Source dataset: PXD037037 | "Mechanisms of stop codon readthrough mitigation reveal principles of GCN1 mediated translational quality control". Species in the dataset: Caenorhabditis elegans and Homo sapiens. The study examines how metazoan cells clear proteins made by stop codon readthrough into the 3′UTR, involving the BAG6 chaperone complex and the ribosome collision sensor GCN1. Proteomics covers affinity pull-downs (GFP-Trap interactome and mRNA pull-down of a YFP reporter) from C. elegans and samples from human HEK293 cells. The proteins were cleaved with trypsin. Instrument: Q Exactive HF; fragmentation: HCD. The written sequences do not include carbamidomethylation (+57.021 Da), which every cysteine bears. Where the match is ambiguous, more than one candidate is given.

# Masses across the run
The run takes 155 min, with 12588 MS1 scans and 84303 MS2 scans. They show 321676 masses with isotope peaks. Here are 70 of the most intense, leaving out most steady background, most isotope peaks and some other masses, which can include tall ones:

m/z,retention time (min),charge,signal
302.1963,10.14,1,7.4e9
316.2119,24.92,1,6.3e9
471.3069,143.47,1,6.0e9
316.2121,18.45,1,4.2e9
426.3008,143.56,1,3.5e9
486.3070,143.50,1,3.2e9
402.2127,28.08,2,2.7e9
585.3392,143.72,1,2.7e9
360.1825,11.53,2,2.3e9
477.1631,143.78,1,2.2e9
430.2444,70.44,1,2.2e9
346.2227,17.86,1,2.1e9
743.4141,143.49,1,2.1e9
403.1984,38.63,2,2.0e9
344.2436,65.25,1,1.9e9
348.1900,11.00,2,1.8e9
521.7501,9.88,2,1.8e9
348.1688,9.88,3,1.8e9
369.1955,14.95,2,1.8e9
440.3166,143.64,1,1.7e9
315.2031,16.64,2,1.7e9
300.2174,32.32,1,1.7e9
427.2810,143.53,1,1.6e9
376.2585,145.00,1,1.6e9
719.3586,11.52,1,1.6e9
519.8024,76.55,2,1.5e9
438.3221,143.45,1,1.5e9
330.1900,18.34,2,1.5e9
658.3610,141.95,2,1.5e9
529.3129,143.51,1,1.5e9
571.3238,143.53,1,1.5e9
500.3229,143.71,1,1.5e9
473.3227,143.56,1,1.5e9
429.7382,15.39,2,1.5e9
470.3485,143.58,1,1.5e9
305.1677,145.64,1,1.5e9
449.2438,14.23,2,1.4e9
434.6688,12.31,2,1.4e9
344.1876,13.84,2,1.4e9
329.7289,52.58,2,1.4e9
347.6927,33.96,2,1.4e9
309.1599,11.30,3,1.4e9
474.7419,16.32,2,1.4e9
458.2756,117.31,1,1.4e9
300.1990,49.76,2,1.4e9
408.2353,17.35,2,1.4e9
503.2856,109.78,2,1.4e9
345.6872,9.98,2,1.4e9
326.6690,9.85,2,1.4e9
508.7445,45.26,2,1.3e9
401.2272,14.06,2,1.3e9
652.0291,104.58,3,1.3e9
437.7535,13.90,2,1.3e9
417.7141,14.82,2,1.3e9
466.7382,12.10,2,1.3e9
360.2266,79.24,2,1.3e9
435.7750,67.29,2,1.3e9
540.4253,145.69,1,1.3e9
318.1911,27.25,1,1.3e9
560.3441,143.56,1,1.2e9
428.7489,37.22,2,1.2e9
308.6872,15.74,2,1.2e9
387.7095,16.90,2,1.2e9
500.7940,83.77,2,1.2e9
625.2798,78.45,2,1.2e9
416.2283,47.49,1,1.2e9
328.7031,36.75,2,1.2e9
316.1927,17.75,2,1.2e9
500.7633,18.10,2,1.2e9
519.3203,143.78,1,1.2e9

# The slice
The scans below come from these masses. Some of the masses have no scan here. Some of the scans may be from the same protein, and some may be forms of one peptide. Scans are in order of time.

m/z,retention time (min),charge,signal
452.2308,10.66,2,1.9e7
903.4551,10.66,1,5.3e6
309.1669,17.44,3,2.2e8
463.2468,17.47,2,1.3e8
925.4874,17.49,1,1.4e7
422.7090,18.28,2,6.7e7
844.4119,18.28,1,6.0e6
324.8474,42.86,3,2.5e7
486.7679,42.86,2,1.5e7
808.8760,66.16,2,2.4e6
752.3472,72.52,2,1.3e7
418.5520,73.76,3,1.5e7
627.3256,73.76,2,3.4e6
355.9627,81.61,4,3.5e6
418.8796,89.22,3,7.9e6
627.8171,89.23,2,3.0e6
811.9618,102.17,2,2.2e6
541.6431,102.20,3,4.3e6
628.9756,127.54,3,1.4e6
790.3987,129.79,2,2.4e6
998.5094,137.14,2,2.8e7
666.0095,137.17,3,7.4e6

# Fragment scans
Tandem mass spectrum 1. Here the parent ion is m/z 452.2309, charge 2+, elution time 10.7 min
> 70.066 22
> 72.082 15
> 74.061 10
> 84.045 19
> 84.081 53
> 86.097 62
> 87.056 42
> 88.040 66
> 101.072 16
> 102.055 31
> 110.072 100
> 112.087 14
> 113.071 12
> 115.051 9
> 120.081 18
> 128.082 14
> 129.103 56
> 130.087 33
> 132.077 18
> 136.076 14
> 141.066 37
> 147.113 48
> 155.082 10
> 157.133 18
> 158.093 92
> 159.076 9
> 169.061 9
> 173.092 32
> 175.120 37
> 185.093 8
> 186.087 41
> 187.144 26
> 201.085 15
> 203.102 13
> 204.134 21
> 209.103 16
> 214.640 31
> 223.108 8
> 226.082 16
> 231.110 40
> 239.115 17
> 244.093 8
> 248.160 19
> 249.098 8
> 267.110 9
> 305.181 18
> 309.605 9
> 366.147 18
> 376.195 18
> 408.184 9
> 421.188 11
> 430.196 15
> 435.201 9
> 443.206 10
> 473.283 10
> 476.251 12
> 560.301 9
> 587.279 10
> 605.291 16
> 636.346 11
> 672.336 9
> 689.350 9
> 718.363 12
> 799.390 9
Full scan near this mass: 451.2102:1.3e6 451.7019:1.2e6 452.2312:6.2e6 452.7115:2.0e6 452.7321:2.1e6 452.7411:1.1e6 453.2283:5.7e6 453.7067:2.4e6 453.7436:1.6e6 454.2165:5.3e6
Suggested sequence: NALENNTK
Assignment confidence: 85%
Alternatives: another sequence or form (prob. 15%)
Assigned peaks:
> 70.066 22 = ?
> 72.082 15 = ?
> 74.061 10 = Imm-T
> 84.045 19 = Imm-E-H2O
> 84.081 53 = Imm-K-NH3
> 86.097 62 = Imm-L/I
> 87.056 42 = a1
> 88.040 66 = ?
> 101.072 16 = ?
> 102.055 31 = Imm-E
> 110.072 100 = ?
> 112.087 14 = ?
> 113.071 12 = ?
> 115.051 9 = ?
> 120.081 18 = ?
> 128.082 14 = ?
> 129.103 56 = y1-H2O
> 130.087 33 = y1-NH3
> 132.077 18 = ?
> 136.076 14 = ?
> 141.066 37 = ?
> 147.113 48 = y1
> 155.082 10 = ?
> 157.133 18 = ?
> 158.093 92 = a2
> 159.076 9 = ?
> 169.061 9 = b2-NH3
> 173.092 32 = ?
> 175.120 37 = ?
> 185.093 8 = ?
> 186.087 41 = b2
> 187.144 26 = ?
> 201.085 15 = ?
> 203.102 13 = ?
> 204.134 21 = ?
> 209.103 16 = ?
> 214.640 31 = ?
> 223.108 8 = ?
> 226.082 16 = ?
> 231.110 40 = ?
> 239.115 17 = ?
> 244.093 8 = ?
> 248.160 19 = y2
> 249.098 8 = ?
> 267.110 9 = ?
> 305.181 18 = ?
> 309.605 9 = ?
> 366.147 18 = ?
> 376.195 18 = ?
> 408.184 9 = ?
> 421.188 11 = ?
> 430.196 15 = ?
> 435.201 9 = ?
> 443.206 10 = ?
> 473.283 10 = ?
> 476.251 12 = y4
> 560.301 9 = ?
> 587.279 10 = y5-H2O
> 605.291 16 = y5
> 636.346 11 = ?
> 672.336 9 = ?
> 689.350 9 = ?
> 718.363 12 = y6
> 799.390 9 = ?

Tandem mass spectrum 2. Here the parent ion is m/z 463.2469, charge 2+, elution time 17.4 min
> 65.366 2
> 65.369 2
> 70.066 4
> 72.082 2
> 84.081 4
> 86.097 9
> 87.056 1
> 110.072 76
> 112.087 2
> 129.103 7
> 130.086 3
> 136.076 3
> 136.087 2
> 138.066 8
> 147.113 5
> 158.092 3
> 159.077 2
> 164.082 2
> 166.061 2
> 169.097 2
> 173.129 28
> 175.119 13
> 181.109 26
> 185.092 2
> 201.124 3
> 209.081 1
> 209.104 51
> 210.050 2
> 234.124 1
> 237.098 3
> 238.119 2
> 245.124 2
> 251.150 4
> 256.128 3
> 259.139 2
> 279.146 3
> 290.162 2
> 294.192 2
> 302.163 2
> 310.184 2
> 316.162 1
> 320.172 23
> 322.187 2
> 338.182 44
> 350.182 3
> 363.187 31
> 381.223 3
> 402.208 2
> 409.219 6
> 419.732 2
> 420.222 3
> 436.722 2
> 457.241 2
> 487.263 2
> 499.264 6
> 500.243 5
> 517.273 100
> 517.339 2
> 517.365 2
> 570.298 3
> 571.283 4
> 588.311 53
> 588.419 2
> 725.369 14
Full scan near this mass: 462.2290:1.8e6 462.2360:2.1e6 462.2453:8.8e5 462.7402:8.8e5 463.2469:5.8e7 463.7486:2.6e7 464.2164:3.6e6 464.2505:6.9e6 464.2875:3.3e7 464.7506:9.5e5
Suggested sequence: SLHAPSASR
Assignment confidence: 99%
Alternatives: none
Assigned peaks:
> 65.366 2 = ?
> 65.369 2 = ?
> 70.066 4 = Imm-P
> 72.082 2 = ?
> 84.081 4 = ?
> 86.097 9 = Imm-L/I
> 87.056 1 = ?
> 110.072 76 = Imm-H
> 112.087 2 = Imm-R-NH3
> 129.103 7 = ?
> 130.086 3 = ?
> 136.076 3 = ?
> 136.087 2 = ?
> 138.066 8 = ?
> 147.113 5 = ?
> 158.092 3 = y1-NH3
> 159.077 2 = internal-SA
> 164.082 2 = ?
> 166.061 2 = ?
> 169.097 2 = internal-AP
> 173.129 28 = a2
> 175.119 13 = y1
> 181.109 26 = internal-HA-CO
> 185.092 2 = internal-PS
> 201.124 3 = b2
> 209.081 1 = ?
> 209.104 51 = internal-HA
> 210.050 2 = ?
> 234.124 1 = ?
> 237.098 3 = ?
> 238.119 2 = internal-APS-H2O
> 245.124 2 = y2-NH3
> 251.150 4 = internal-LH
> 256.128 3 = internal-APS
> 259.139 2 = y5 2+
> 279.146 3 = ?
> 290.162 2 = ?
> 294.192 2 = ?
> 302.163 2 = ?
> 310.184 2 = a3
> 316.162 1 = y3-NH3
> 320.172 23 = b3-H2O
> 322.187 2 = internal-LHA
> 338.182 44 = b3
> 350.182 3 = ?
> 363.187 31 = y7 2+
> 381.223 3 = a4
> 402.208 2 = y4-H2O
> 409.219 6 = b4
> 419.732 2 = y8 2+
> 420.222 3 = y4
> 436.722 2 = ?
> 457.241 2 = ?
> 487.263 2 = ?
> 499.264 6 = y5-H2O
> 500.243 5 = y5-NH3
> 517.273 100 = y5
> 517.339 2 = ?
> 517.365 2 = ?
> 570.298 3 = y6-H2O
> 571.283 4 = y6-NH3
> 588.311 53 = y6
> 588.419 2 = ?
> 725.369 14 = y7

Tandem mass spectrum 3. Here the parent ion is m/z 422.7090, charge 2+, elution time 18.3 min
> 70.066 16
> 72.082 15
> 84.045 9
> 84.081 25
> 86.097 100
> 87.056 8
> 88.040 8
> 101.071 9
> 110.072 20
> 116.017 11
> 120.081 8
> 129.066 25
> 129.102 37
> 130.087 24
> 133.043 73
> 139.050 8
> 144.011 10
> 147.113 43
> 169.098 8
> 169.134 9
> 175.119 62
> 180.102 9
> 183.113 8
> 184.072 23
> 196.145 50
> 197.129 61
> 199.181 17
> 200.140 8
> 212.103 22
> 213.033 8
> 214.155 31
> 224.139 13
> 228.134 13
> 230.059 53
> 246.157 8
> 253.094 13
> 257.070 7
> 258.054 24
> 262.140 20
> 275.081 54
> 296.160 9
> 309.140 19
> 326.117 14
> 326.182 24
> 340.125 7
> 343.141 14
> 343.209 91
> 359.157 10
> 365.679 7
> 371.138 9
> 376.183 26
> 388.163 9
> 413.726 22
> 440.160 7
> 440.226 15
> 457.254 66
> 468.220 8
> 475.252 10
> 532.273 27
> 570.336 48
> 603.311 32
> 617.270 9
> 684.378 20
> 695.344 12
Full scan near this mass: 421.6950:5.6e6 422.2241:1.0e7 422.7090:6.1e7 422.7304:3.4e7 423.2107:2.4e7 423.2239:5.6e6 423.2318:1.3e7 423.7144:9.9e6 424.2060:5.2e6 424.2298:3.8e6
Suggested sequence: CNINPAR
Assignment confidence: 99%
Alternatives: none
Assigned peaks:
> 70.066 16 = Imm-P
> 72.082 15 = ?
> 84.045 9 = ?
> 84.081 25 = ?
> 86.097 100 = Imm-L/I
> 87.056 8 = Imm-N
> 88.040 8 = ?
> 101.071 9 = ?
> 110.072 20 = ?
> 116.017 11 = ?
> 120.081 8 = ?
> 129.066 25 = ?
> 129.102 37 = ?
> 130.087 24 = ?
> 133.043 73 = a1
> 139.050 8 = ?
> 144.011 10 = ?
> 147.113 43 = ?
> 169.098 8 = internal-PA
> 169.134 9 = ?
> 175.119 62 = y1
> 180.102 9 = ?
> 183.113 8 = ?
> 184.072 23 = ?
> 196.145 50 = ?
> 197.129 61 = ?
> 199.181 17 = ?
> 200.140 8 = internal-NI-CO
> 212.103 22 = internal-NP
> 213.033 8 = ?
> 214.155 31 = ?
> 224.139 13 = ?
> 228.134 13 = internal-NI
> 230.059 53 = ?
> 246.157 8 = y2
> 253.094 13 = ?
> 257.070 7 = b2-H2O
> 258.054 24 = b2-NH3
> 262.140 20 = ?
> 275.081 54 = b2
> 296.160 9 = ?
> 309.140 19 = ?
> 326.117 14 = ?
> 326.182 24 = y3-NH3
> 340.125 7 = ?
> 343.141 14 = ?
> 343.209 91 = y3
> 359.157 10 = ?
> 365.679 7 = ?
> 371.138 9 = b3-NH3
> 376.183 26 = ?
> 388.163 9 = b3
> 413.726 22 = ?
> 440.160 7 = ?
> 440.226 15 = y4-NH3
> 457.254 66 = y4
> 468.220 8 = ?
> 475.252 10 = ?
> 532.273 27 = ?
> 570.336 48 = y5
> 603.311 32 = ?
> 617.270 9 = ?
> 684.378 20 = y6
> 695.344 12 = ?

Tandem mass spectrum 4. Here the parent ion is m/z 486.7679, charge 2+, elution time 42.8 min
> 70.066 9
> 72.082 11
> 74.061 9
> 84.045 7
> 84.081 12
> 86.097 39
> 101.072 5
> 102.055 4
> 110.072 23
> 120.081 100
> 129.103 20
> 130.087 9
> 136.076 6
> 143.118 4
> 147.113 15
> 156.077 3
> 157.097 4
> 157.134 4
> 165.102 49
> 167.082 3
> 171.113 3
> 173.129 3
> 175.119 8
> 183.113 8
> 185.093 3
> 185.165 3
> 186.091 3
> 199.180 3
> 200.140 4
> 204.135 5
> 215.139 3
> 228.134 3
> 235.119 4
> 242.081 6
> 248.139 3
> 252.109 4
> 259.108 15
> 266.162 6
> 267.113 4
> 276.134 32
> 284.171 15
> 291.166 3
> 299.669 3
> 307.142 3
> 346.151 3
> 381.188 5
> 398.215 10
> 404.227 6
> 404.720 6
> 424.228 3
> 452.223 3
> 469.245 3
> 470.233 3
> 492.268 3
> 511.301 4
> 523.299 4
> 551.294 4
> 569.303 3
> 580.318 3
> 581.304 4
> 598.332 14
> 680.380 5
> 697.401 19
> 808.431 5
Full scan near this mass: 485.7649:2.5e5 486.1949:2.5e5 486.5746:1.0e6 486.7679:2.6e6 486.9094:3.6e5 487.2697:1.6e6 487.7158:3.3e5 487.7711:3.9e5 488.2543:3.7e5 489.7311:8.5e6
Suggested sequence: FQVSINHK
Assignment confidence: 99%
Alternatives: none
Assigned peaks:
> 70.066 9 = ?
> 72.082 11 = Imm-V
> 74.061 9 = ?
> 84.045 7 = Imm-Q-NH3
> 84.081 12 = Imm-K-NH3
> 86.097 39 = Imm-L/I
> 101.072 5 = Imm-Q
> 102.055 4 = ?
> 110.072 23 = Imm-H
> 120.081 100 = Imm-F
> 129.103 20 = y1-H2O
> 130.087 9 = y1-NH3
> 136.076 6 = ?
> 143.118 4 = ?
> 147.113 15 = y1
> 156.077 3 = ?
> 157.097 4 = ?
> 157.134 4 = ?
> 165.102 49 = ?
> 167.082 3 = ?
> 171.113 3 = ?
> 173.129 3 = ?
> 175.119 8 = ?
> 183.113 8 = ?
> 185.093 3 = ?
> 185.165 3 = ?
> 186.091 3 = ?
> 199.180 3 = ?
> 200.140 4 = internal-QV-CO
> 204.135 5 = ?
> 215.139 3 = ?
> 228.134 3 = internal-QV
> 235.119 4 = ?
> 242.081 6 = ?
> 248.139 3 = a2
> 252.109 4 = internal-NH
> 259.108 15 = b2-NH3
> 266.162 6 = y2-H2O
> 267.113 4 = ?
> 276.134 32 = b2
> 284.171 15 = y2
> 291.166 3 = ?
> 299.669 3 = y5 2+
> 307.142 3 = ?
> 346.151 3 = ?
> 381.188 5 = y3-NH3
> 398.215 10 = y3
> 404.227 6 = y7-H2O 2+
> 404.720 6 = y7-NH3 2+
> 424.228 3 = ?
> 452.223 3 = internal-SINH
> 469.245 3 = ?
> 470.233 3 = ?
> 492.268 3 = ?
> 511.301 4 = y4
> 523.299 4 = ?
> 551.294 4 = ?
> 569.303 3 = ?
> 580.318 3 = y5-H2O
> 581.304 4 = y5-NH3
> 598.332 14 = y5
> 680.380 5 = y6-NH3
> 697.401 19 = y6
> 808.431 5 = y7-NH3

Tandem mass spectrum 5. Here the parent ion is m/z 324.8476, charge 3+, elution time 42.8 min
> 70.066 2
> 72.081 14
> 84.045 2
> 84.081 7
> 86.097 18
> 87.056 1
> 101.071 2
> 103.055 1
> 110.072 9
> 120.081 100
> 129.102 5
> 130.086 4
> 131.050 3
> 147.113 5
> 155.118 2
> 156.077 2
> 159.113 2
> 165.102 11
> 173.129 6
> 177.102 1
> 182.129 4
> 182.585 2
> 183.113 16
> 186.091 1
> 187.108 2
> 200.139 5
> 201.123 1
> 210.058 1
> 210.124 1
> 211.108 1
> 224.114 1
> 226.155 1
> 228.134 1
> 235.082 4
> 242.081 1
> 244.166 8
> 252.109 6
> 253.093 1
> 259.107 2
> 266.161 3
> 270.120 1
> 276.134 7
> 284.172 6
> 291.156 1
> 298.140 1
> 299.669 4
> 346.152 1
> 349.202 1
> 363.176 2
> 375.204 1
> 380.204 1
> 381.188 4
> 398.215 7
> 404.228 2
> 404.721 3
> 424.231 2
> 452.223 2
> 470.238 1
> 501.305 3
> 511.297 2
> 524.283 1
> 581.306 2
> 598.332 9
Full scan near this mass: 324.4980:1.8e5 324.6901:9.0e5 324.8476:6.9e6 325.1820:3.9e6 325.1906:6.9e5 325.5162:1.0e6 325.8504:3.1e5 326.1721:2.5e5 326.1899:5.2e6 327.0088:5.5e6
The same neutral mass as scan 4, in a different charge state and at about the same time. The peaks in common include that scan's b2, y1, y2, y3, y4, y5 and y5 2+.
Suggested sequence: FQVSINHK
Assignment confidence: 99%
Alternatives: none
Assigned peaks:
> 70.066 2 = ?
> 72.081 14 = Imm-V
> 84.045 2 = Imm-Q-NH3
> 84.081 7 = Imm-K-NH3
> 86.097 18 = Imm-L/I
> 87.056 1 = Imm-N
> 101.071 2 = Imm-Q
> 103.055 1 = ?
> 110.072 9 = Imm-H
> 120.081 100 = Imm-F
> 129.102 5 = y1-H2O
> 130.086 4 = y1-NH3
> 131.050 3 = ?
> 147.113 5 = y1
> 155.118 2 = ?
> 156.077 2 = ?
> 159.113 2 = internal-VS-CO
> 165.102 11 = ?
> 173.129 6 = internal-SI-CO
> 177.102 1 = ?
> 182.129 4 = ?
> 182.585 2 = ?
> 183.113 16 = internal-SI-H2O
> 186.091 1 = ?
> 187.108 2 = internal-VS
> 200.139 5 = internal-QV-CO
> 201.123 1 = internal-SI
> 210.058 1 = ?
> 210.124 1 = ?
> 211.108 1 = ?
> 224.114 1 = internal-NH-CO
> 226.155 1 = ?
> 228.134 1 = internal-QV
> 235.082 4 = ?
> 242.081 1 = ?
> 244.166 8 = ?
> 252.109 6 = internal-NH
> 253.093 1 = ?
> 259.107 2 = b2-NH3
> 266.161 3 = y2-H2O
> 270.120 1 = ?
> 276.134 7 = b2
> 284.172 6 = y2
> 291.156 1 = y5-NH3 2+
> 298.140 1 = ?
> 299.669 4 = y5 2+
> 346.152 1 = ?
> 349.202 1 = y6 2+
> 363.176 2 = ?
> 375.204 1 = b3
> 380.204 1 = y3-H2O
> 381.188 4 = y3-NH3
> 398.215 7 = y3
> 404.228 2 = y7-H2O 2+
> 404.721 3 = y7-NH3 2+
> 424.231 2 = ?
> 452.223 2 = internal-SINH
> 470.238 1 = ?
> 501.305 3 = ?
> 511.297 2 = y4
> 524.283 1 = ?
> 581.306 2 = y5-NH3
> 598.332 9 = y5

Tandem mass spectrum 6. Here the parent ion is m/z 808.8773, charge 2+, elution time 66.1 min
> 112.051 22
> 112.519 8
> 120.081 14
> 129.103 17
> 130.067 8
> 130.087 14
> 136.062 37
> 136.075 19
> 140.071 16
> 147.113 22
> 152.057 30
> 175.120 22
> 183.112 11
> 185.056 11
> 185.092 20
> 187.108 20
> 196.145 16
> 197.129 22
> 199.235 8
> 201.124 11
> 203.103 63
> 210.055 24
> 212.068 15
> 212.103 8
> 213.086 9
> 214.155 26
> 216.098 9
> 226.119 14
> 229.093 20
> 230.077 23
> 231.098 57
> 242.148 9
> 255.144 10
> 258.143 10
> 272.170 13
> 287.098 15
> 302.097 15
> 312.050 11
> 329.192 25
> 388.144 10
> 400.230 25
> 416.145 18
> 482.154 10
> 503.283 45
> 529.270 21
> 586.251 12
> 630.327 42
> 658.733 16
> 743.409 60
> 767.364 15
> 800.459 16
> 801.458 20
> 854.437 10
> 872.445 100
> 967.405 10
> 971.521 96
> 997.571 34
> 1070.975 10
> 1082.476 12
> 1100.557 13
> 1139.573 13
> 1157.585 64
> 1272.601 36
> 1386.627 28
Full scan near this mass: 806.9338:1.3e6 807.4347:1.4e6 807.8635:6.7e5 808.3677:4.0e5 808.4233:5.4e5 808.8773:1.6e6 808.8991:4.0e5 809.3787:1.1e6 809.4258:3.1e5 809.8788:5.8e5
Suggested sequence: TENDGEVELTEAGPR
Assignment confidence: 99%
Alternatives: none
Assigned peaks:
> 112.051 22 = ?
> 112.519 8 = ?
> 120.081 14 = ?
> 129.103 17 = ?
> 130.067 8 = ?
> 130.087 14 = ?
> 136.062 37 = ?
> 136.075 19 = ?
> 140.071 16 = ?
> 147.113 22 = ?
> 152.057 30 = ?
> 175.120 22 = y1
> 183.112 11 = ?
> 185.056 11 = ?
> 185.092 20 = ?
> 187.108 20 = ?
> 196.145 16 = ?
> 197.129 22 = ?
> 199.235 8 = ?
> 201.124 11 = ?
> 203.103 63 = a2
> 210.055 24 = ?
> 212.068 15 = ?
> 212.103 8 = ?
> 213.086 9 = b2-H2O
> 214.155 26 = ?
> 216.098 9 = ?
> 226.119 14 = internal-AGP
> 229.093 20 = ?
> 230.077 23 = internal-ND
> 231.098 57 = b2
> 242.148 9 = ?
> 255.144 10 = y2-NH3
> 258.143 10 = ?
> 272.170 13 = y2
> 287.098 15 = internal-NDG
> 302.097 15 = internal-DGE
> 312.050 11 = ?
> 329.192 25 = y3
> 388.144 10 = ?
> 400.230 25 = y4
> 416.145 18 = ?
> 482.154 10 = ?
> 503.283 45 = ?
> 529.270 21 = y5
> 586.251 12 = ?
> 630.327 42 = y6
> 658.733 16 = ?
> 743.409 60 = y7
> 767.364 15 = ?
> 800.459 16 = ?
> 801.458 20 = ?
> 854.437 10 = y8-H2O
> 872.445 100 = y8
> 967.405 10 = ?
> 971.521 96 = y9
> 997.571 34 = ?
> 1070.975 10 = ?
> 1082.476 12 = ?
> 1100.557 13 = y10
> 1139.573 13 = y11-H2O
> 1157.585 64 = y11
> 1272.601 36 = y12
> 1386.627 28 = y13

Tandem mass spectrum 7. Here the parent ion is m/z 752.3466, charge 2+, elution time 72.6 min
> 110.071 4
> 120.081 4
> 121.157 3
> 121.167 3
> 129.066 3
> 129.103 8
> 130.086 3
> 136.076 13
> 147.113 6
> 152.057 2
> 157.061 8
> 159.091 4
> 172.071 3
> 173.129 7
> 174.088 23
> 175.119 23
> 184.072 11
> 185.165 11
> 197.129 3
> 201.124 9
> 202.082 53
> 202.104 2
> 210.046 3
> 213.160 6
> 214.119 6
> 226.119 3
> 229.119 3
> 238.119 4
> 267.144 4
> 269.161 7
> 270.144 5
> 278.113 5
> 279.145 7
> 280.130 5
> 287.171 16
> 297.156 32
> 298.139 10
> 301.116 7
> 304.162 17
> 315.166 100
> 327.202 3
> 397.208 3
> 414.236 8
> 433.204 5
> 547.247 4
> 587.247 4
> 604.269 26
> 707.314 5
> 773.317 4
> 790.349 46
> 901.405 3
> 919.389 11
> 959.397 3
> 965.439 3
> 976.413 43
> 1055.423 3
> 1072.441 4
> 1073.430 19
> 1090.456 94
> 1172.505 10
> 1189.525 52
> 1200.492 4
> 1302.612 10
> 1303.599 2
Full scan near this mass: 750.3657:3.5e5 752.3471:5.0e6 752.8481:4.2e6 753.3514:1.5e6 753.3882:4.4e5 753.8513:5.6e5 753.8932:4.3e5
Suggested sequence: NSLVNGEWGNEER
Assignment confidence: 99%
Alternatives: none
Assigned peaks:
> 110.071 4 = ?
> 120.081 4 = ?
> 121.157 3 = ?
> 121.167 3 = ?
> 129.066 3 = ?
> 129.103 8 = ?
> 130.086 3 = ?
> 136.076 13 = ?
> 147.113 6 = ?
> 152.057 2 = ?
> 157.061 8 = ?
> 159.091 4 = Imm-W
> 172.071 3 = internal-NG
> 173.129 7 = internal-SL-CO
> 174.088 23 = a2
> 175.119 23 = y1
> 184.072 11 = b2-H2O
> 185.165 11 = internal-LV-CO
> 197.129 3 = ?
> 201.124 9 = internal-SL
> 202.082 53 = b2
> 202.104 2 = ?
> 210.046 3 = ?
> 213.160 6 = internal-LV
> 214.119 6 = internal-VN
> 226.119 3 = ?
> 229.119 3 = ?
> 238.119 4 = ?
> 267.144 4 = ?
> 269.161 7 = ?
> 270.144 5 = ?
> 278.113 5 = ?
> 279.145 7 = ?
> 280.130 5 = ?
> 287.171 16 = a3
> 297.156 32 = b3-H2O
> 298.139 10 = b3-NH3
> 301.116 7 = internal-NGE
> 304.162 17 = y2
> 315.166 100 = b3
> 327.202 3 = internal-LVN
> 397.208 3 = b4-NH3
> 414.236 8 = b4
> 433.204 5 = y3
> 547.247 4 = y4
> 587.247 4 = y5-NH3
> 604.269 26 = y5
> 707.314 5 = ?
> 773.317 4 = y6-NH3
> 790.349 46 = y6
> 901.405 3 = ?
> 919.389 11 = y7
> 959.397 3 = ?
> 965.439 3 = ?
> 976.413 43 = y8
> 1055.423 3 = ?
> 1072.441 4 = y9-H2O
> 1073.430 19 = y9-NH3
> 1090.456 94 = y9
> 1172.505 10 = y10-NH3
> 1189.525 52 = y10
> 1200.492 4 = ?
> 1302.612 10 = y11
> 1303.599 2 = ?

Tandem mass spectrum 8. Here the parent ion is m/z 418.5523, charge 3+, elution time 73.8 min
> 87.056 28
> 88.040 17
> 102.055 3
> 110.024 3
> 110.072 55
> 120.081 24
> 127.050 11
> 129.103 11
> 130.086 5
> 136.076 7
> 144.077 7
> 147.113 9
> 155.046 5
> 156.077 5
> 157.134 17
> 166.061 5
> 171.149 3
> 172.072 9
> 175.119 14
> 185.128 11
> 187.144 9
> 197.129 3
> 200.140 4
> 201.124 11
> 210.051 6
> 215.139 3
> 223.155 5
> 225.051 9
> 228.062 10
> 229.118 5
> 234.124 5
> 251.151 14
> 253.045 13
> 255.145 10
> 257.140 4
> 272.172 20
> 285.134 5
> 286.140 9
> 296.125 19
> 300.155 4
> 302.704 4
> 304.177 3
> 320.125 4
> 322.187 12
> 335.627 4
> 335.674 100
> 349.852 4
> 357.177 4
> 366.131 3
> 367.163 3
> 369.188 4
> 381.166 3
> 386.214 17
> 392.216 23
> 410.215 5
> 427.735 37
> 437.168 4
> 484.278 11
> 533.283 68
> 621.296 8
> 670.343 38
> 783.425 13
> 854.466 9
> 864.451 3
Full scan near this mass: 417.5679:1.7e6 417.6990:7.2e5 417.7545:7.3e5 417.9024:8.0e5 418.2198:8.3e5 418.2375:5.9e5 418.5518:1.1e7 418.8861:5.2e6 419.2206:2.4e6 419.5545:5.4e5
Suggested sequence: NGDIALHFNPR
Assignment confidence: 99%
Alternatives: none
Assigned peaks:
> 87.056 28 = a1
> 88.040 17 = Imm-D
> 102.055 3 = ?
> 110.024 3 = ?
> 110.072 55 = Imm-H
> 120.081 24 = Imm-F
> 127.050 11 = ?
> 129.103 11 = ?
> 130.086 5 = ?
> 136.076 7 = ?
> 144.077 7 = a2
> 147.113 9 = ?
> 155.046 5 = b2-NH3
> 156.077 5 = ?
> 157.134 17 = internal-IA-CO
> 166.061 5 = ?
> 171.149 3 = ?
> 172.072 9 = b2
> 175.119 14 = y1
> 185.128 11 = internal-IA
> 187.144 9 = ?
> 197.129 3 = ?
> 200.140 4 = ?
> 201.124 11 = internal-DI-CO
> 210.051 6 = ?
> 215.139 3 = ?
> 223.155 5 = internal-LH-CO
> 225.051 9 = ?
> 228.062 10 = ?
> 229.118 5 = internal-DI
> 234.124 5 = ?
> 251.151 14 = internal-LH
> 253.045 13 = ?
> 255.145 10 = y2-NH3
> 257.140 4 = internal-HF-CO
> 272.172 20 = y2
> 285.134 5 = internal-HF
> 286.140 9 = internal-GDI
> 296.125 19 = ?
> 300.155 4 = internal-DIA
> 302.704 4 = ?
> 304.177 3 = ?
> 320.125 4 = ?
> 322.187 12 = internal-ALH
> 335.627 4 = ?
> 335.674 100 = y5 2+
> 349.852 4 = ?
> 357.177 4 = internal-GDIA
> 366.131 3 = ?
> 367.163 3 = ?
> 369.188 4 = y3-NH3
> 381.166 3 = ?
> 386.214 17 = y3
> 392.216 23 = y6 2+
> 410.215 5 = ?
> 427.735 37 = y7 2+
> 437.168 4 = ?
> 484.278 11 = y8 2+
> 533.283 68 = y4
> 621.296 8 = ?
> 670.343 38 = y5
> 783.425 13 = y6
> 854.466 9 = y7
> 864.451 3 = ?

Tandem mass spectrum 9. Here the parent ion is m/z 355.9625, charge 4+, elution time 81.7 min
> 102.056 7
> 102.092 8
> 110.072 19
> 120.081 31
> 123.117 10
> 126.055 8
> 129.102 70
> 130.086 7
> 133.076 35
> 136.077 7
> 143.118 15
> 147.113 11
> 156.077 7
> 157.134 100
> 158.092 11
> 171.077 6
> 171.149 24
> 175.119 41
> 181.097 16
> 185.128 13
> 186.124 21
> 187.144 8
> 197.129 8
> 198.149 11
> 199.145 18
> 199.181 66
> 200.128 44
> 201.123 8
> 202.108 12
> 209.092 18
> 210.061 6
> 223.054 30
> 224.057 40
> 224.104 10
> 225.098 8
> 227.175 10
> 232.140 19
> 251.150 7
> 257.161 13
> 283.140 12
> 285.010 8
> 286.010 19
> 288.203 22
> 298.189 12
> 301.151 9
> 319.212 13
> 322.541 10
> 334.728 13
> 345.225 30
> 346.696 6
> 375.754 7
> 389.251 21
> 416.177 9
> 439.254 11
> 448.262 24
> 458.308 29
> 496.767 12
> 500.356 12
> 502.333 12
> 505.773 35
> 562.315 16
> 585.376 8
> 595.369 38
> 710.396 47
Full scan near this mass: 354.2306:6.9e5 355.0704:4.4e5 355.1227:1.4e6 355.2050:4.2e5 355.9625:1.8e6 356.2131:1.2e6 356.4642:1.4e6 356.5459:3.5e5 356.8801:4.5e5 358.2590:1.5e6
Suggested sequence: AIIIDGKN[+0.9840]HLLGR
Assignment confidence: 99%
Alternatives: none
Assigned peaks:
> 102.056 7 = ?
> 102.092 8 = ?
> 110.072 19 = Imm-H
> 120.081 31 = ?
> 123.117 10 = ?
> 126.055 8 = ?
> 129.102 70 = ?
> 130.086 7 = ?
> 133.076 35 = ?
> 136.077 7 = ?
> 143.118 15 = ?
> 147.113 11 = ?
> 156.077 7 = ?
> 157.134 100 = a2
> 158.092 11 = y1-NH3
> 171.077 6 = ?
> 171.149 24 = ?
> 175.119 41 = y1
> 181.097 16 = ?
> 185.128 13 = b2
> 186.124 21 = ?
> 187.144 8 = ?
> 197.129 8 = ?
> 198.149 11 = ?
> 199.145 18 = ?
> 199.181 66 = ?
> 200.128 44 = ?
> 201.123 8 = ?
> 202.108 12 = ?
> 209.092 18 = ?
> 210.061 6 = ?
> 223.054 30 = ?
> 224.057 40 = ?
> 224.104 10 = ?
> 225.098 8 = ?
> 227.175 10 = ?
> 232.140 19 = y2
> 251.150 7 = ?
> 257.161 13 = ?
> 283.140 12 = ?
> 285.010 8 = ?
> 286.010 19 = ?
> 288.203 22 = ?
> 298.189 12 = y5 2+
> 301.151 9 = internal-DGK
> 319.212 13 = ?
> 322.541 10 = ?
> 334.728 13 = ?
> 345.225 30 = y3
> 346.696 6 = ?
> 375.754 7 = ?
> 389.251 21 = ?
> 416.177 9 = internal-DGKN[+0.9840]
> 439.254 11 = ?
> 448.262 24 = y8 2+
> 458.308 29 = y4
> 496.767 12 = y9-H2O 2+
> 500.356 12 = ?
> 502.333 12 = ?
> 505.773 35 = y9 2+
> 562.315 16 = y10 2+
> 585.376 8 = ?
> 595.369 38 = y5
> 710.396 47 = y6

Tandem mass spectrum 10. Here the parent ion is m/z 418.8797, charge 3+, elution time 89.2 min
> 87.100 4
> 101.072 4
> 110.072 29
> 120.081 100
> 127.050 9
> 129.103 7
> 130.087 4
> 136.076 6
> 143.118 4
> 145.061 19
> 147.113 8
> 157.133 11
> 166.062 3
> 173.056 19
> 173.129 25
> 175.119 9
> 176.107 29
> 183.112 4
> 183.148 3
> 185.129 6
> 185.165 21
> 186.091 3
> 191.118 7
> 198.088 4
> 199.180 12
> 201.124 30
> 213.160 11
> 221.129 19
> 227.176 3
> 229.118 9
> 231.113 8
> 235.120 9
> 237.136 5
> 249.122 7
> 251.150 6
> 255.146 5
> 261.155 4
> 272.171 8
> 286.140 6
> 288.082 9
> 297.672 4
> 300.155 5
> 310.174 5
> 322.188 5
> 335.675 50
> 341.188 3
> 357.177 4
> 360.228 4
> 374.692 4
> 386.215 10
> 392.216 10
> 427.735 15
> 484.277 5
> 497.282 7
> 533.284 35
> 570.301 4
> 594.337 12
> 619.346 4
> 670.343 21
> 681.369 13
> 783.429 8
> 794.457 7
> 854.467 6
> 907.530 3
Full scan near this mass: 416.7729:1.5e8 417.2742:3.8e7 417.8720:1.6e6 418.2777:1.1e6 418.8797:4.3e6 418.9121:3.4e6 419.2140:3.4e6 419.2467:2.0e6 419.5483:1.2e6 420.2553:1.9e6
Relative to scan 8, the neutral mass is about 0.98 Da heavier. The peaks in common include that scan's y4, y5, y5 2+, y6, y6 2+, y7, y7 2+ and y8 2+. Moved by the same mass: scan 8's b2 to 173.056.
Suggested sequence: N[+0.9840]GDIALHFNPR
Assignment confidence: 99%
Alternatives: none
Assigned peaks:
> 87.100 4 = ?
> 101.072 4 = ?
> 110.072 29 = Imm-H
> 120.081 100 = Imm-F
> 127.050 9 = ?
> 129.103 7 = ?
> 130.087 4 = ?
> 136.076 6 = ?
> 143.118 4 = ?
> 145.061 19 = a2
> 147.113 8 = ?
> 157.133 11 = internal-IA-CO
> 166.062 3 = ?
> 173.056 19 = b2
> 173.129 25 = ?
> 175.119 9 = y1
> 176.107 29 = ?
> 183.112 4 = ?
> 183.148 3 = ?
> 185.129 6 = internal-IA
> 185.165 21 = ?
> 186.091 3 = ?
> 191.118 7 = ?
> 198.088 4 = ?
> 199.180 12 = ?
> 201.124 30 = internal-DI-CO
> 213.160 11 = ?
> 221.129 19 = ?
> 227.176 3 = ?
> 229.118 9 = internal-DI
> 231.113 8 = ?
> 235.120 9 = ?
> 237.136 5 = ?
> 249.122 7 = ?
> 251.150 6 = internal-LH
> 255.146 5 = y2-NH3
> 261.155 4 = ?
> 272.171 8 = y2
> 286.140 6 = internal-GDI
> 288.082 9 = b3
> 297.672 4 = ?
> 300.155 5 = internal-DIA
> 310.174 5 = ?
> 322.188 5 = internal-ALH
> 335.675 50 = y5 2+
> 341.188 3 = ?
> 357.177 4 = internal-GDIA
> 360.228 4 = ?
> 374.692 4 = ?
> 386.215 10 = y3
> 392.216 10 = y6 2+
> 427.735 15 = y7 2+
> 484.277 5 = y8 2+
> 497.282 7 = ?
> 533.284 35 = y4
> 570.301 4 = y10 2+
> 594.337 12 = ?
> 619.346 4 = ?
> 670.343 21 = y5
> 681.369 13 = ?
> 783.429 8 = y6
> 794.457 7 = ?
> 854.467 6 = y7
> 907.530 3 = ?

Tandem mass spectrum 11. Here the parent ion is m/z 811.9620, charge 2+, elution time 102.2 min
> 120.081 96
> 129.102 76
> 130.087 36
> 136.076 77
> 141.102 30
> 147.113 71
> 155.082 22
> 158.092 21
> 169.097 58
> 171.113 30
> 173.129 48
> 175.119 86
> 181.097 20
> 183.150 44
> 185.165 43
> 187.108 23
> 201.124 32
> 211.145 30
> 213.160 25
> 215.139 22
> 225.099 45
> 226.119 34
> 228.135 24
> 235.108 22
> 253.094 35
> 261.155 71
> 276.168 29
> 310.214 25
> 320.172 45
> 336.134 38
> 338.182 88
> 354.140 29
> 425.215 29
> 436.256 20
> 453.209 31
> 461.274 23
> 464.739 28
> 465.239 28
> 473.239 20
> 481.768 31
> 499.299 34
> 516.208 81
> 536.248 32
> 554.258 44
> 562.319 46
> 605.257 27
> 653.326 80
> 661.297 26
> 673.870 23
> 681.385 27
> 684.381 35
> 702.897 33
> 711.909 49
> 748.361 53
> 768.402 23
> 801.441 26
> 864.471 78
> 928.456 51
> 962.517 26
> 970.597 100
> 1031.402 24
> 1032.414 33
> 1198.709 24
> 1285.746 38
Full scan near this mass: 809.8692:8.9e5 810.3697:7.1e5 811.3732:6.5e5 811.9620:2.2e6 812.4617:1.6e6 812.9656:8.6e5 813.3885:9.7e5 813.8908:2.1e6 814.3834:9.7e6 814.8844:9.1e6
Suggested sequence: SLHSEVPLVVTSINK
Assignment confidence: 99%
Alternatives: none
Assigned peaks:
> 120.081 96 = ?
> 129.102 76 = y1-H2O
> 130.087 36 = y1-NH3
> 136.076 77 = ?
> 141.102 30 = ?
> 147.113 71 = y1
> 155.082 22 = ?
> 158.092 21 = ?
> 169.097 58 = ?
> 171.113 30 = ?
> 173.129 48 = a2
> 175.119 86 = ?
> 181.097 20 = ?
> 183.150 44 = ?
> 185.165 43 = ?
> 187.108 23 = ?
> 201.124 32 = b2
> 211.145 30 = ?
> 213.160 25 = ?
> 215.139 22 = ?
> 225.099 45 = ?
> 226.119 34 = ?
> 228.135 24 = ?
> 235.108 22 = ?
> 253.094 35 = ?
> 261.155 71 = y2
> 276.168 29 = ?
> 310.214 25 = internal-VPL
> 320.172 45 = b3-H2O
> 336.134 38 = ?
> 338.182 88 = b3
> 354.140 29 = internal-HSE
> 425.215 29 = b4
> 436.256 20 = ?
> 453.209 31 = internal-HSEV
> 461.274 23 = y4
> 464.739 28 = ?
> 465.239 28 = ?
> 473.239 20 = ?
> 481.768 31 = b9 2+
> 499.299 34 = ?
> 516.208 81 = ?
> 536.248 32 = b5-H2O
> 554.258 44 = b5
> 562.319 46 = y5
> 605.257 27 = ?
> 653.326 80 = b6
> 661.297 26 = ?
> 673.870 23 = ?
> 681.385 27 = ?
> 684.381 35 = ?
> 702.897 33 = y13-H2O 2+
> 711.909 49 = y13 2+
> 748.361 53 = ?
> 768.402 23 = ?
> 801.441 26 = ?
> 864.471 78 = ?
> 928.456 51 = ?
> 962.517 26 = ?
> 970.597 100 = y9
> 1031.402 24 = ?
> 1032.414 33 = ?
> 1198.709 24 = y11
> 1285.746 38 = y12

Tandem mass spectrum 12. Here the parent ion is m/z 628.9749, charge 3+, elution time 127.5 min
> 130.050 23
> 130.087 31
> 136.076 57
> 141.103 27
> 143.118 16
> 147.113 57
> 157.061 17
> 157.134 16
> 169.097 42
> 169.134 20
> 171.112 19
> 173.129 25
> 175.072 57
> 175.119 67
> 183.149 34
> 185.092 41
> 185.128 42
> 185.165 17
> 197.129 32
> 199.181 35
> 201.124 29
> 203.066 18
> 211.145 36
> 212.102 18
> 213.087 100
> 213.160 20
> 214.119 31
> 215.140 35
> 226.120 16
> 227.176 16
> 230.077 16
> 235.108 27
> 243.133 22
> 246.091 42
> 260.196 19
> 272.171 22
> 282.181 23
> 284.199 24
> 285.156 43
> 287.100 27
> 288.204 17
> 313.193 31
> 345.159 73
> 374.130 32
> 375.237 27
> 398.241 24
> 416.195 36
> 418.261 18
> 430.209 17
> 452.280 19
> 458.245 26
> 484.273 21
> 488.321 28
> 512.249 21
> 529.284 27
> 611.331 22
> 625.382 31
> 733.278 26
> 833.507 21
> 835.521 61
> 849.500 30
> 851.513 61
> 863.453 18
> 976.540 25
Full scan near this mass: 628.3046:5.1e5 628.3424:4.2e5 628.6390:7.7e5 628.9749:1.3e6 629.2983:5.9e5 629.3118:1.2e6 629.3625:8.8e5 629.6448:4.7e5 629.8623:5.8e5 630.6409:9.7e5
Suggested sequence: DSP[+15.9949]DFSGNDVPLHLSIR
Assignment confidence: 30%
Alternatives: DSPDFSGNDVP[+15.9949]LHLSIR (prob. 5%); another sequence or form (prob. 65%)
Too few site-determining ions to place the modification firmly.
Assigned peaks for the first candidate:
> 130.050 23 = ?
> 130.087 31 = ?
> 136.076 57 = ?
> 141.103 27 = ?
> 143.118 16 = ?
> 147.113 57 = ?
> 157.061 17 = ?
> 157.134 16 = ?
> 169.097 42 = ?
> 169.134 20 = ?
> 171.112 19 = ?
> 173.129 25 = ?
> 175.072 57 = a2
> 175.119 67 = y1
> 183.149 34 = ?
> 185.092 41 = ?
> 185.128 42 = ?
> 185.165 17 = ?
> 197.129 32 = ?
> 199.181 35 = ?
> 201.124 29 = ?
> 203.066 18 = b2
> 211.145 36 = ?
> 212.102 18 = ?
> 213.087 100 = ?
> 213.160 20 = ?
> 214.119 31 = ?
> 215.140 35 = ?
> 226.120 16 = ?
> 227.176 16 = ?
> 230.077 16 = ?
> 235.108 27 = ?
> 243.133 22 = ?
> 246.091 42 = ?
> 260.196 19 = ?
> 272.171 22 = ?
> 282.181 23 = ?
> 284.199 24 = ?
> 285.156 43 = ?
> 287.100 27 = ?
> 288.204 17 = y2
> 313.193 31 = y5 2+
> 345.159 73 = ?
> 374.130 32 = ?
> 375.237 27 = y3
> 398.241 24 = ?
> 416.195 36 = ?
> 418.261 18 = y7 2+
> 430.209 17 = ?
> 452.280 19 = ?
> 458.245 26 = ?
> 484.273 21 = ?
> 488.321 28 = y4
> 512.249 21 = ?
> 529.284 27 = ?
> 611.331 22 = ?
> 625.382 31 = y5
> 733.278 26 = ?
> 833.507 21 = ?
> 835.521 61 = y7
> 849.500 30 = ?
> 851.513 61 = ?
> 863.453 18 = ?
> 976.540 25 = ?

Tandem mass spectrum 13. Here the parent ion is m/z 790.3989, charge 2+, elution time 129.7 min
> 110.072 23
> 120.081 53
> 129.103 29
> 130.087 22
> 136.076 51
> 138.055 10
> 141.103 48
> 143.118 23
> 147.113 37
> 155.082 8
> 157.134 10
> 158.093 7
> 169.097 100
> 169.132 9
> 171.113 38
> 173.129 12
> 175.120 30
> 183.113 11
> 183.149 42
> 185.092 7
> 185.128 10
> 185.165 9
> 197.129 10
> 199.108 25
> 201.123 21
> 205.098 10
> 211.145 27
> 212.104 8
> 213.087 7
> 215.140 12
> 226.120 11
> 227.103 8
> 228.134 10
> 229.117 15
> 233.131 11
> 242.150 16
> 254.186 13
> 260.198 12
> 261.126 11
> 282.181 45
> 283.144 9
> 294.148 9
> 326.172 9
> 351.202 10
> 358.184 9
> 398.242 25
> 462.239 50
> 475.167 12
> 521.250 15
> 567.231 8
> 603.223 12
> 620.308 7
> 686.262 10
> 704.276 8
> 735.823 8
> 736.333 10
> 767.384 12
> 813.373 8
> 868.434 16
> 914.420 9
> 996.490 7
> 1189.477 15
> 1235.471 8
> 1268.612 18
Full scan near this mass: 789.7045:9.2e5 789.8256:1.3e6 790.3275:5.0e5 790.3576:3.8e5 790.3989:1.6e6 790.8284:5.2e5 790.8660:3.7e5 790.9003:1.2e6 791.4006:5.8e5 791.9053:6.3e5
Suggested sequence: TPIDTDSDFQSLLK
Assignment confidence: 75%
Alternatives: another sequence or form (prob. 25%)
Assigned peaks:
> 110.072 23 = ?
> 120.081 53 = Imm-F
> 129.103 29 = y1-H2O
> 130.087 22 = y1-NH3
> 136.076 51 = ?
> 138.055 10 = ?
> 141.103 48 = ?
> 143.118 23 = ?
> 147.113 37 = y1
> 155.082 8 = ?
> 157.134 10 = ?
> 158.093 7 = ?
> 169.097 100 = ?
> 169.132 9 = ?
> 171.113 38 = a2
> 173.129 12 = ?
> 175.120 30 = ?
> 183.113 11 = ?
> 183.149 42 = ?
> 185.092 7 = ?
> 185.128 10 = ?
> 185.165 9 = ?
> 197.129 10 = ?
> 199.108 25 = b2
> 201.123 21 = ?
> 205.098 10 = ?
> 211.145 27 = ?
> 212.104 8 = ?
> 213.087 7 = ?
> 215.140 12 = ?
> 226.120 11 = ?
> 227.103 8 = ?
> 228.134 10 = ?
> 229.117 15 = ?
> 233.131 11 = ?
> 242.150 16 = ?
> 254.186 13 = ?
> 260.198 12 = y2
> 261.126 11 = ?
> 282.181 45 = ?
> 283.144 9 = ?
> 294.148 9 = ?
> 326.172 9 = ?
> 351.202 10 = ?
> 358.184 9 = ?
> 398.242 25 = ?
> 462.239 50 = ?
> 475.167 12 = ?
> 521.250 15 = ?
> 567.231 8 = ?
> 603.223 12 = ?
> 620.308 7 = ?
> 686.262 10 = ?
> 704.276 8 = ?
> 735.823 8 = ?
> 736.333 10 = ?
> 767.384 12 = ?
> 813.373 8 = ?
> 868.434 16 = ?
> 914.420 9 = ?
> 996.490 7 = ?
> 1189.477 15 = b11-H2O
> 1235.471 8 = ?
> 1268.612 18 = y11

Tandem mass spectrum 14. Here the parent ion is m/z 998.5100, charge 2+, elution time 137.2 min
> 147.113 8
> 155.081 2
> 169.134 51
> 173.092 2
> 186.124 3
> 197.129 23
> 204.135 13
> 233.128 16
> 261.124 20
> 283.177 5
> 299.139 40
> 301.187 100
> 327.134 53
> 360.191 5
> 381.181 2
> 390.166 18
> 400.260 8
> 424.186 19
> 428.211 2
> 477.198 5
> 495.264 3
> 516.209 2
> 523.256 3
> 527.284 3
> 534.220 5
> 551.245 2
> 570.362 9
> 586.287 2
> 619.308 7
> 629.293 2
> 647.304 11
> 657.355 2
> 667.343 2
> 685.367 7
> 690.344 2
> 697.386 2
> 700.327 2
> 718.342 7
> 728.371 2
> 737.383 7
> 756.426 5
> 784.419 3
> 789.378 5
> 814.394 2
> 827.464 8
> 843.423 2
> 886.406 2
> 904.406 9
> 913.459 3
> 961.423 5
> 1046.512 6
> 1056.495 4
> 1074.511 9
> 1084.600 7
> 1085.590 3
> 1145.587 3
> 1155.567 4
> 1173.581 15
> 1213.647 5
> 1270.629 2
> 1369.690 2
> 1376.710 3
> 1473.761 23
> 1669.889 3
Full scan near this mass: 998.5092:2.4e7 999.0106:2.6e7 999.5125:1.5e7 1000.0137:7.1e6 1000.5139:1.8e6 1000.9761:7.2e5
Suggested sequence: YYPVPYESGIAADGLVPGK
Assignment confidence: 99%
Alternatives: none
Assigned peaks:
> 147.113 8 = y1
> 155.081 2 = internal-PG
> 169.134 51 = internal-PV-CO
> 173.092 2 = ?
> 186.124 3 = y2-H2O
> 197.129 23 = internal-PV
> 204.135 13 = y2
> 233.128 16 = internal-YP-CO
> 261.124 20 = internal-YP
> 283.177 5 = y3-H2O
> 299.139 40 = a2
> 301.187 100 = y3
> 327.134 53 = b2
> 360.191 5 = internal-YPV
> 381.181 2 = ?
> 390.166 18 = internal-PYE
> 400.260 8 = y4
> 424.186 19 = b3
> 428.211 2 = ?
> 477.198 5 = internal-PYES
> 495.264 3 = a4
> 516.209 2 = ?
> 523.256 3 = b4
> 527.284 3 = ?
> 534.220 5 = internal-PYESG
> 551.245 2 = ?
> 570.362 9 = y6
> 586.287 2 = internal-PVPYE
> 619.308 7 = ?
> 629.293 2 = ?
> 647.304 11 = internal-PYESGI
> 657.355 2 = ?
> 667.343 2 = ?
> 685.367 7 = ?
> 690.344 2 = ?
> 697.386 2 = ?
> 700.327 2 = ?
> 718.342 7 = ?
> 728.371 2 = y15-H2O 2+
> 737.383 7 = y15 2+
> 756.426 5 = y8
> 784.419 3 = ?
> 789.378 5 = ?
> 814.394 2 = ?
> 827.464 8 = y9
> 843.423 2 = ?
> 886.406 2 = ?
> 904.406 9 = ?
> 913.459 3 = ?
> 961.423 5 = ?
> 1046.512 6 = ?
> 1056.495 4 = ?
> 1074.511 9 = ?
> 1084.600 7 = y12
> 1085.590 3 = ?
> 1145.587 3 = ?
> 1155.567 4 = ?
> 1173.581 15 = ?
> 1213.647 5 = y13
> 1270.629 2 = ?
> 1369.690 2 = ?
> 1376.710 3 = y14
> 1473.761 23 = y15
> 1669.889 3 = y17

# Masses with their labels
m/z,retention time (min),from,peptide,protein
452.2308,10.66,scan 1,NALENNTK,ZK795.3
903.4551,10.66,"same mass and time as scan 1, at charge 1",NALENNTK,ZK795.3
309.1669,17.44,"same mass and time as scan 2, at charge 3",SLHAPSASR,rpl-13A
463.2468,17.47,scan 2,SLHAPSASR,rpl-13A
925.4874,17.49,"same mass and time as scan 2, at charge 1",SLHAPSASR,rpl-13A
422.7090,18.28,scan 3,CNINPAR,rpl-13A
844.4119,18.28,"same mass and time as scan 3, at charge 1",CNINPAR,rpl-13A
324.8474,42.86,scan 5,FQVSINHK,lec-3
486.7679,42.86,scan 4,FQVSINHK,lec-3
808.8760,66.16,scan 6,TENDGEVELTEAGPR,ZK795.3
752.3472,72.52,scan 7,NSLVNGEWGNEER,lec-3
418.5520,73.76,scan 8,NGDIALHFNPR,lec-3
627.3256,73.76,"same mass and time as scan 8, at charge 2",NGDIALHFNPR,lec-3
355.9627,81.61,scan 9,AIIIDGKN[+0.9840]HLLGR,rpl-13A
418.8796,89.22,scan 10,N[+0.9840]GDIALHFNPR,lec-3
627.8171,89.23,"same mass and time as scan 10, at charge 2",N[+0.9840]GDIALHFNPR,lec-3
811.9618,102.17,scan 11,SLHSEVPLVVTSINK,mms-19
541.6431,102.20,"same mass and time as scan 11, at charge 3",SLHSEVPLVVTSINK,mms-19
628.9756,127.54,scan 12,DSP[+15.9949]DFSGNDVPLHLSIR (only a guess),"lec-3, if the peptide is right"
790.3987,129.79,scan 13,TPIDTDSDFQSLLK (uncertain),"mms-19, if the peptide is right"
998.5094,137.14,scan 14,YYPVPYESGIAADGLVPGK,lec-3
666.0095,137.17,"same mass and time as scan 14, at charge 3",YYPVPYESGIAADGLVPGK,lec-3

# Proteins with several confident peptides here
- Scans 1 and 6: 2 peptides of Brix domain-containing protein ZK795.3 (ZK795.3, O62518). These scans cover residues 34-41 and 231-245 of its 292 residues.
- Scans 2, 3 and 9: 3 peptides of Large ribosomal subunit protein uL13 (rpl-13A, Q27389). These scans cover residues 7-19, 63-69 and 118-126 of its 202 residues.
- Scans 4, 5, 7, 8, 10 and 14: 4 peptides of 32 kDa beta-galactoside-binding lectin lec-3 (lec-3, Q09581). These scans cover residues 104-111, 145-163, 186-196 and 217-229 of its 297 residues. Scan 12 may belong here too.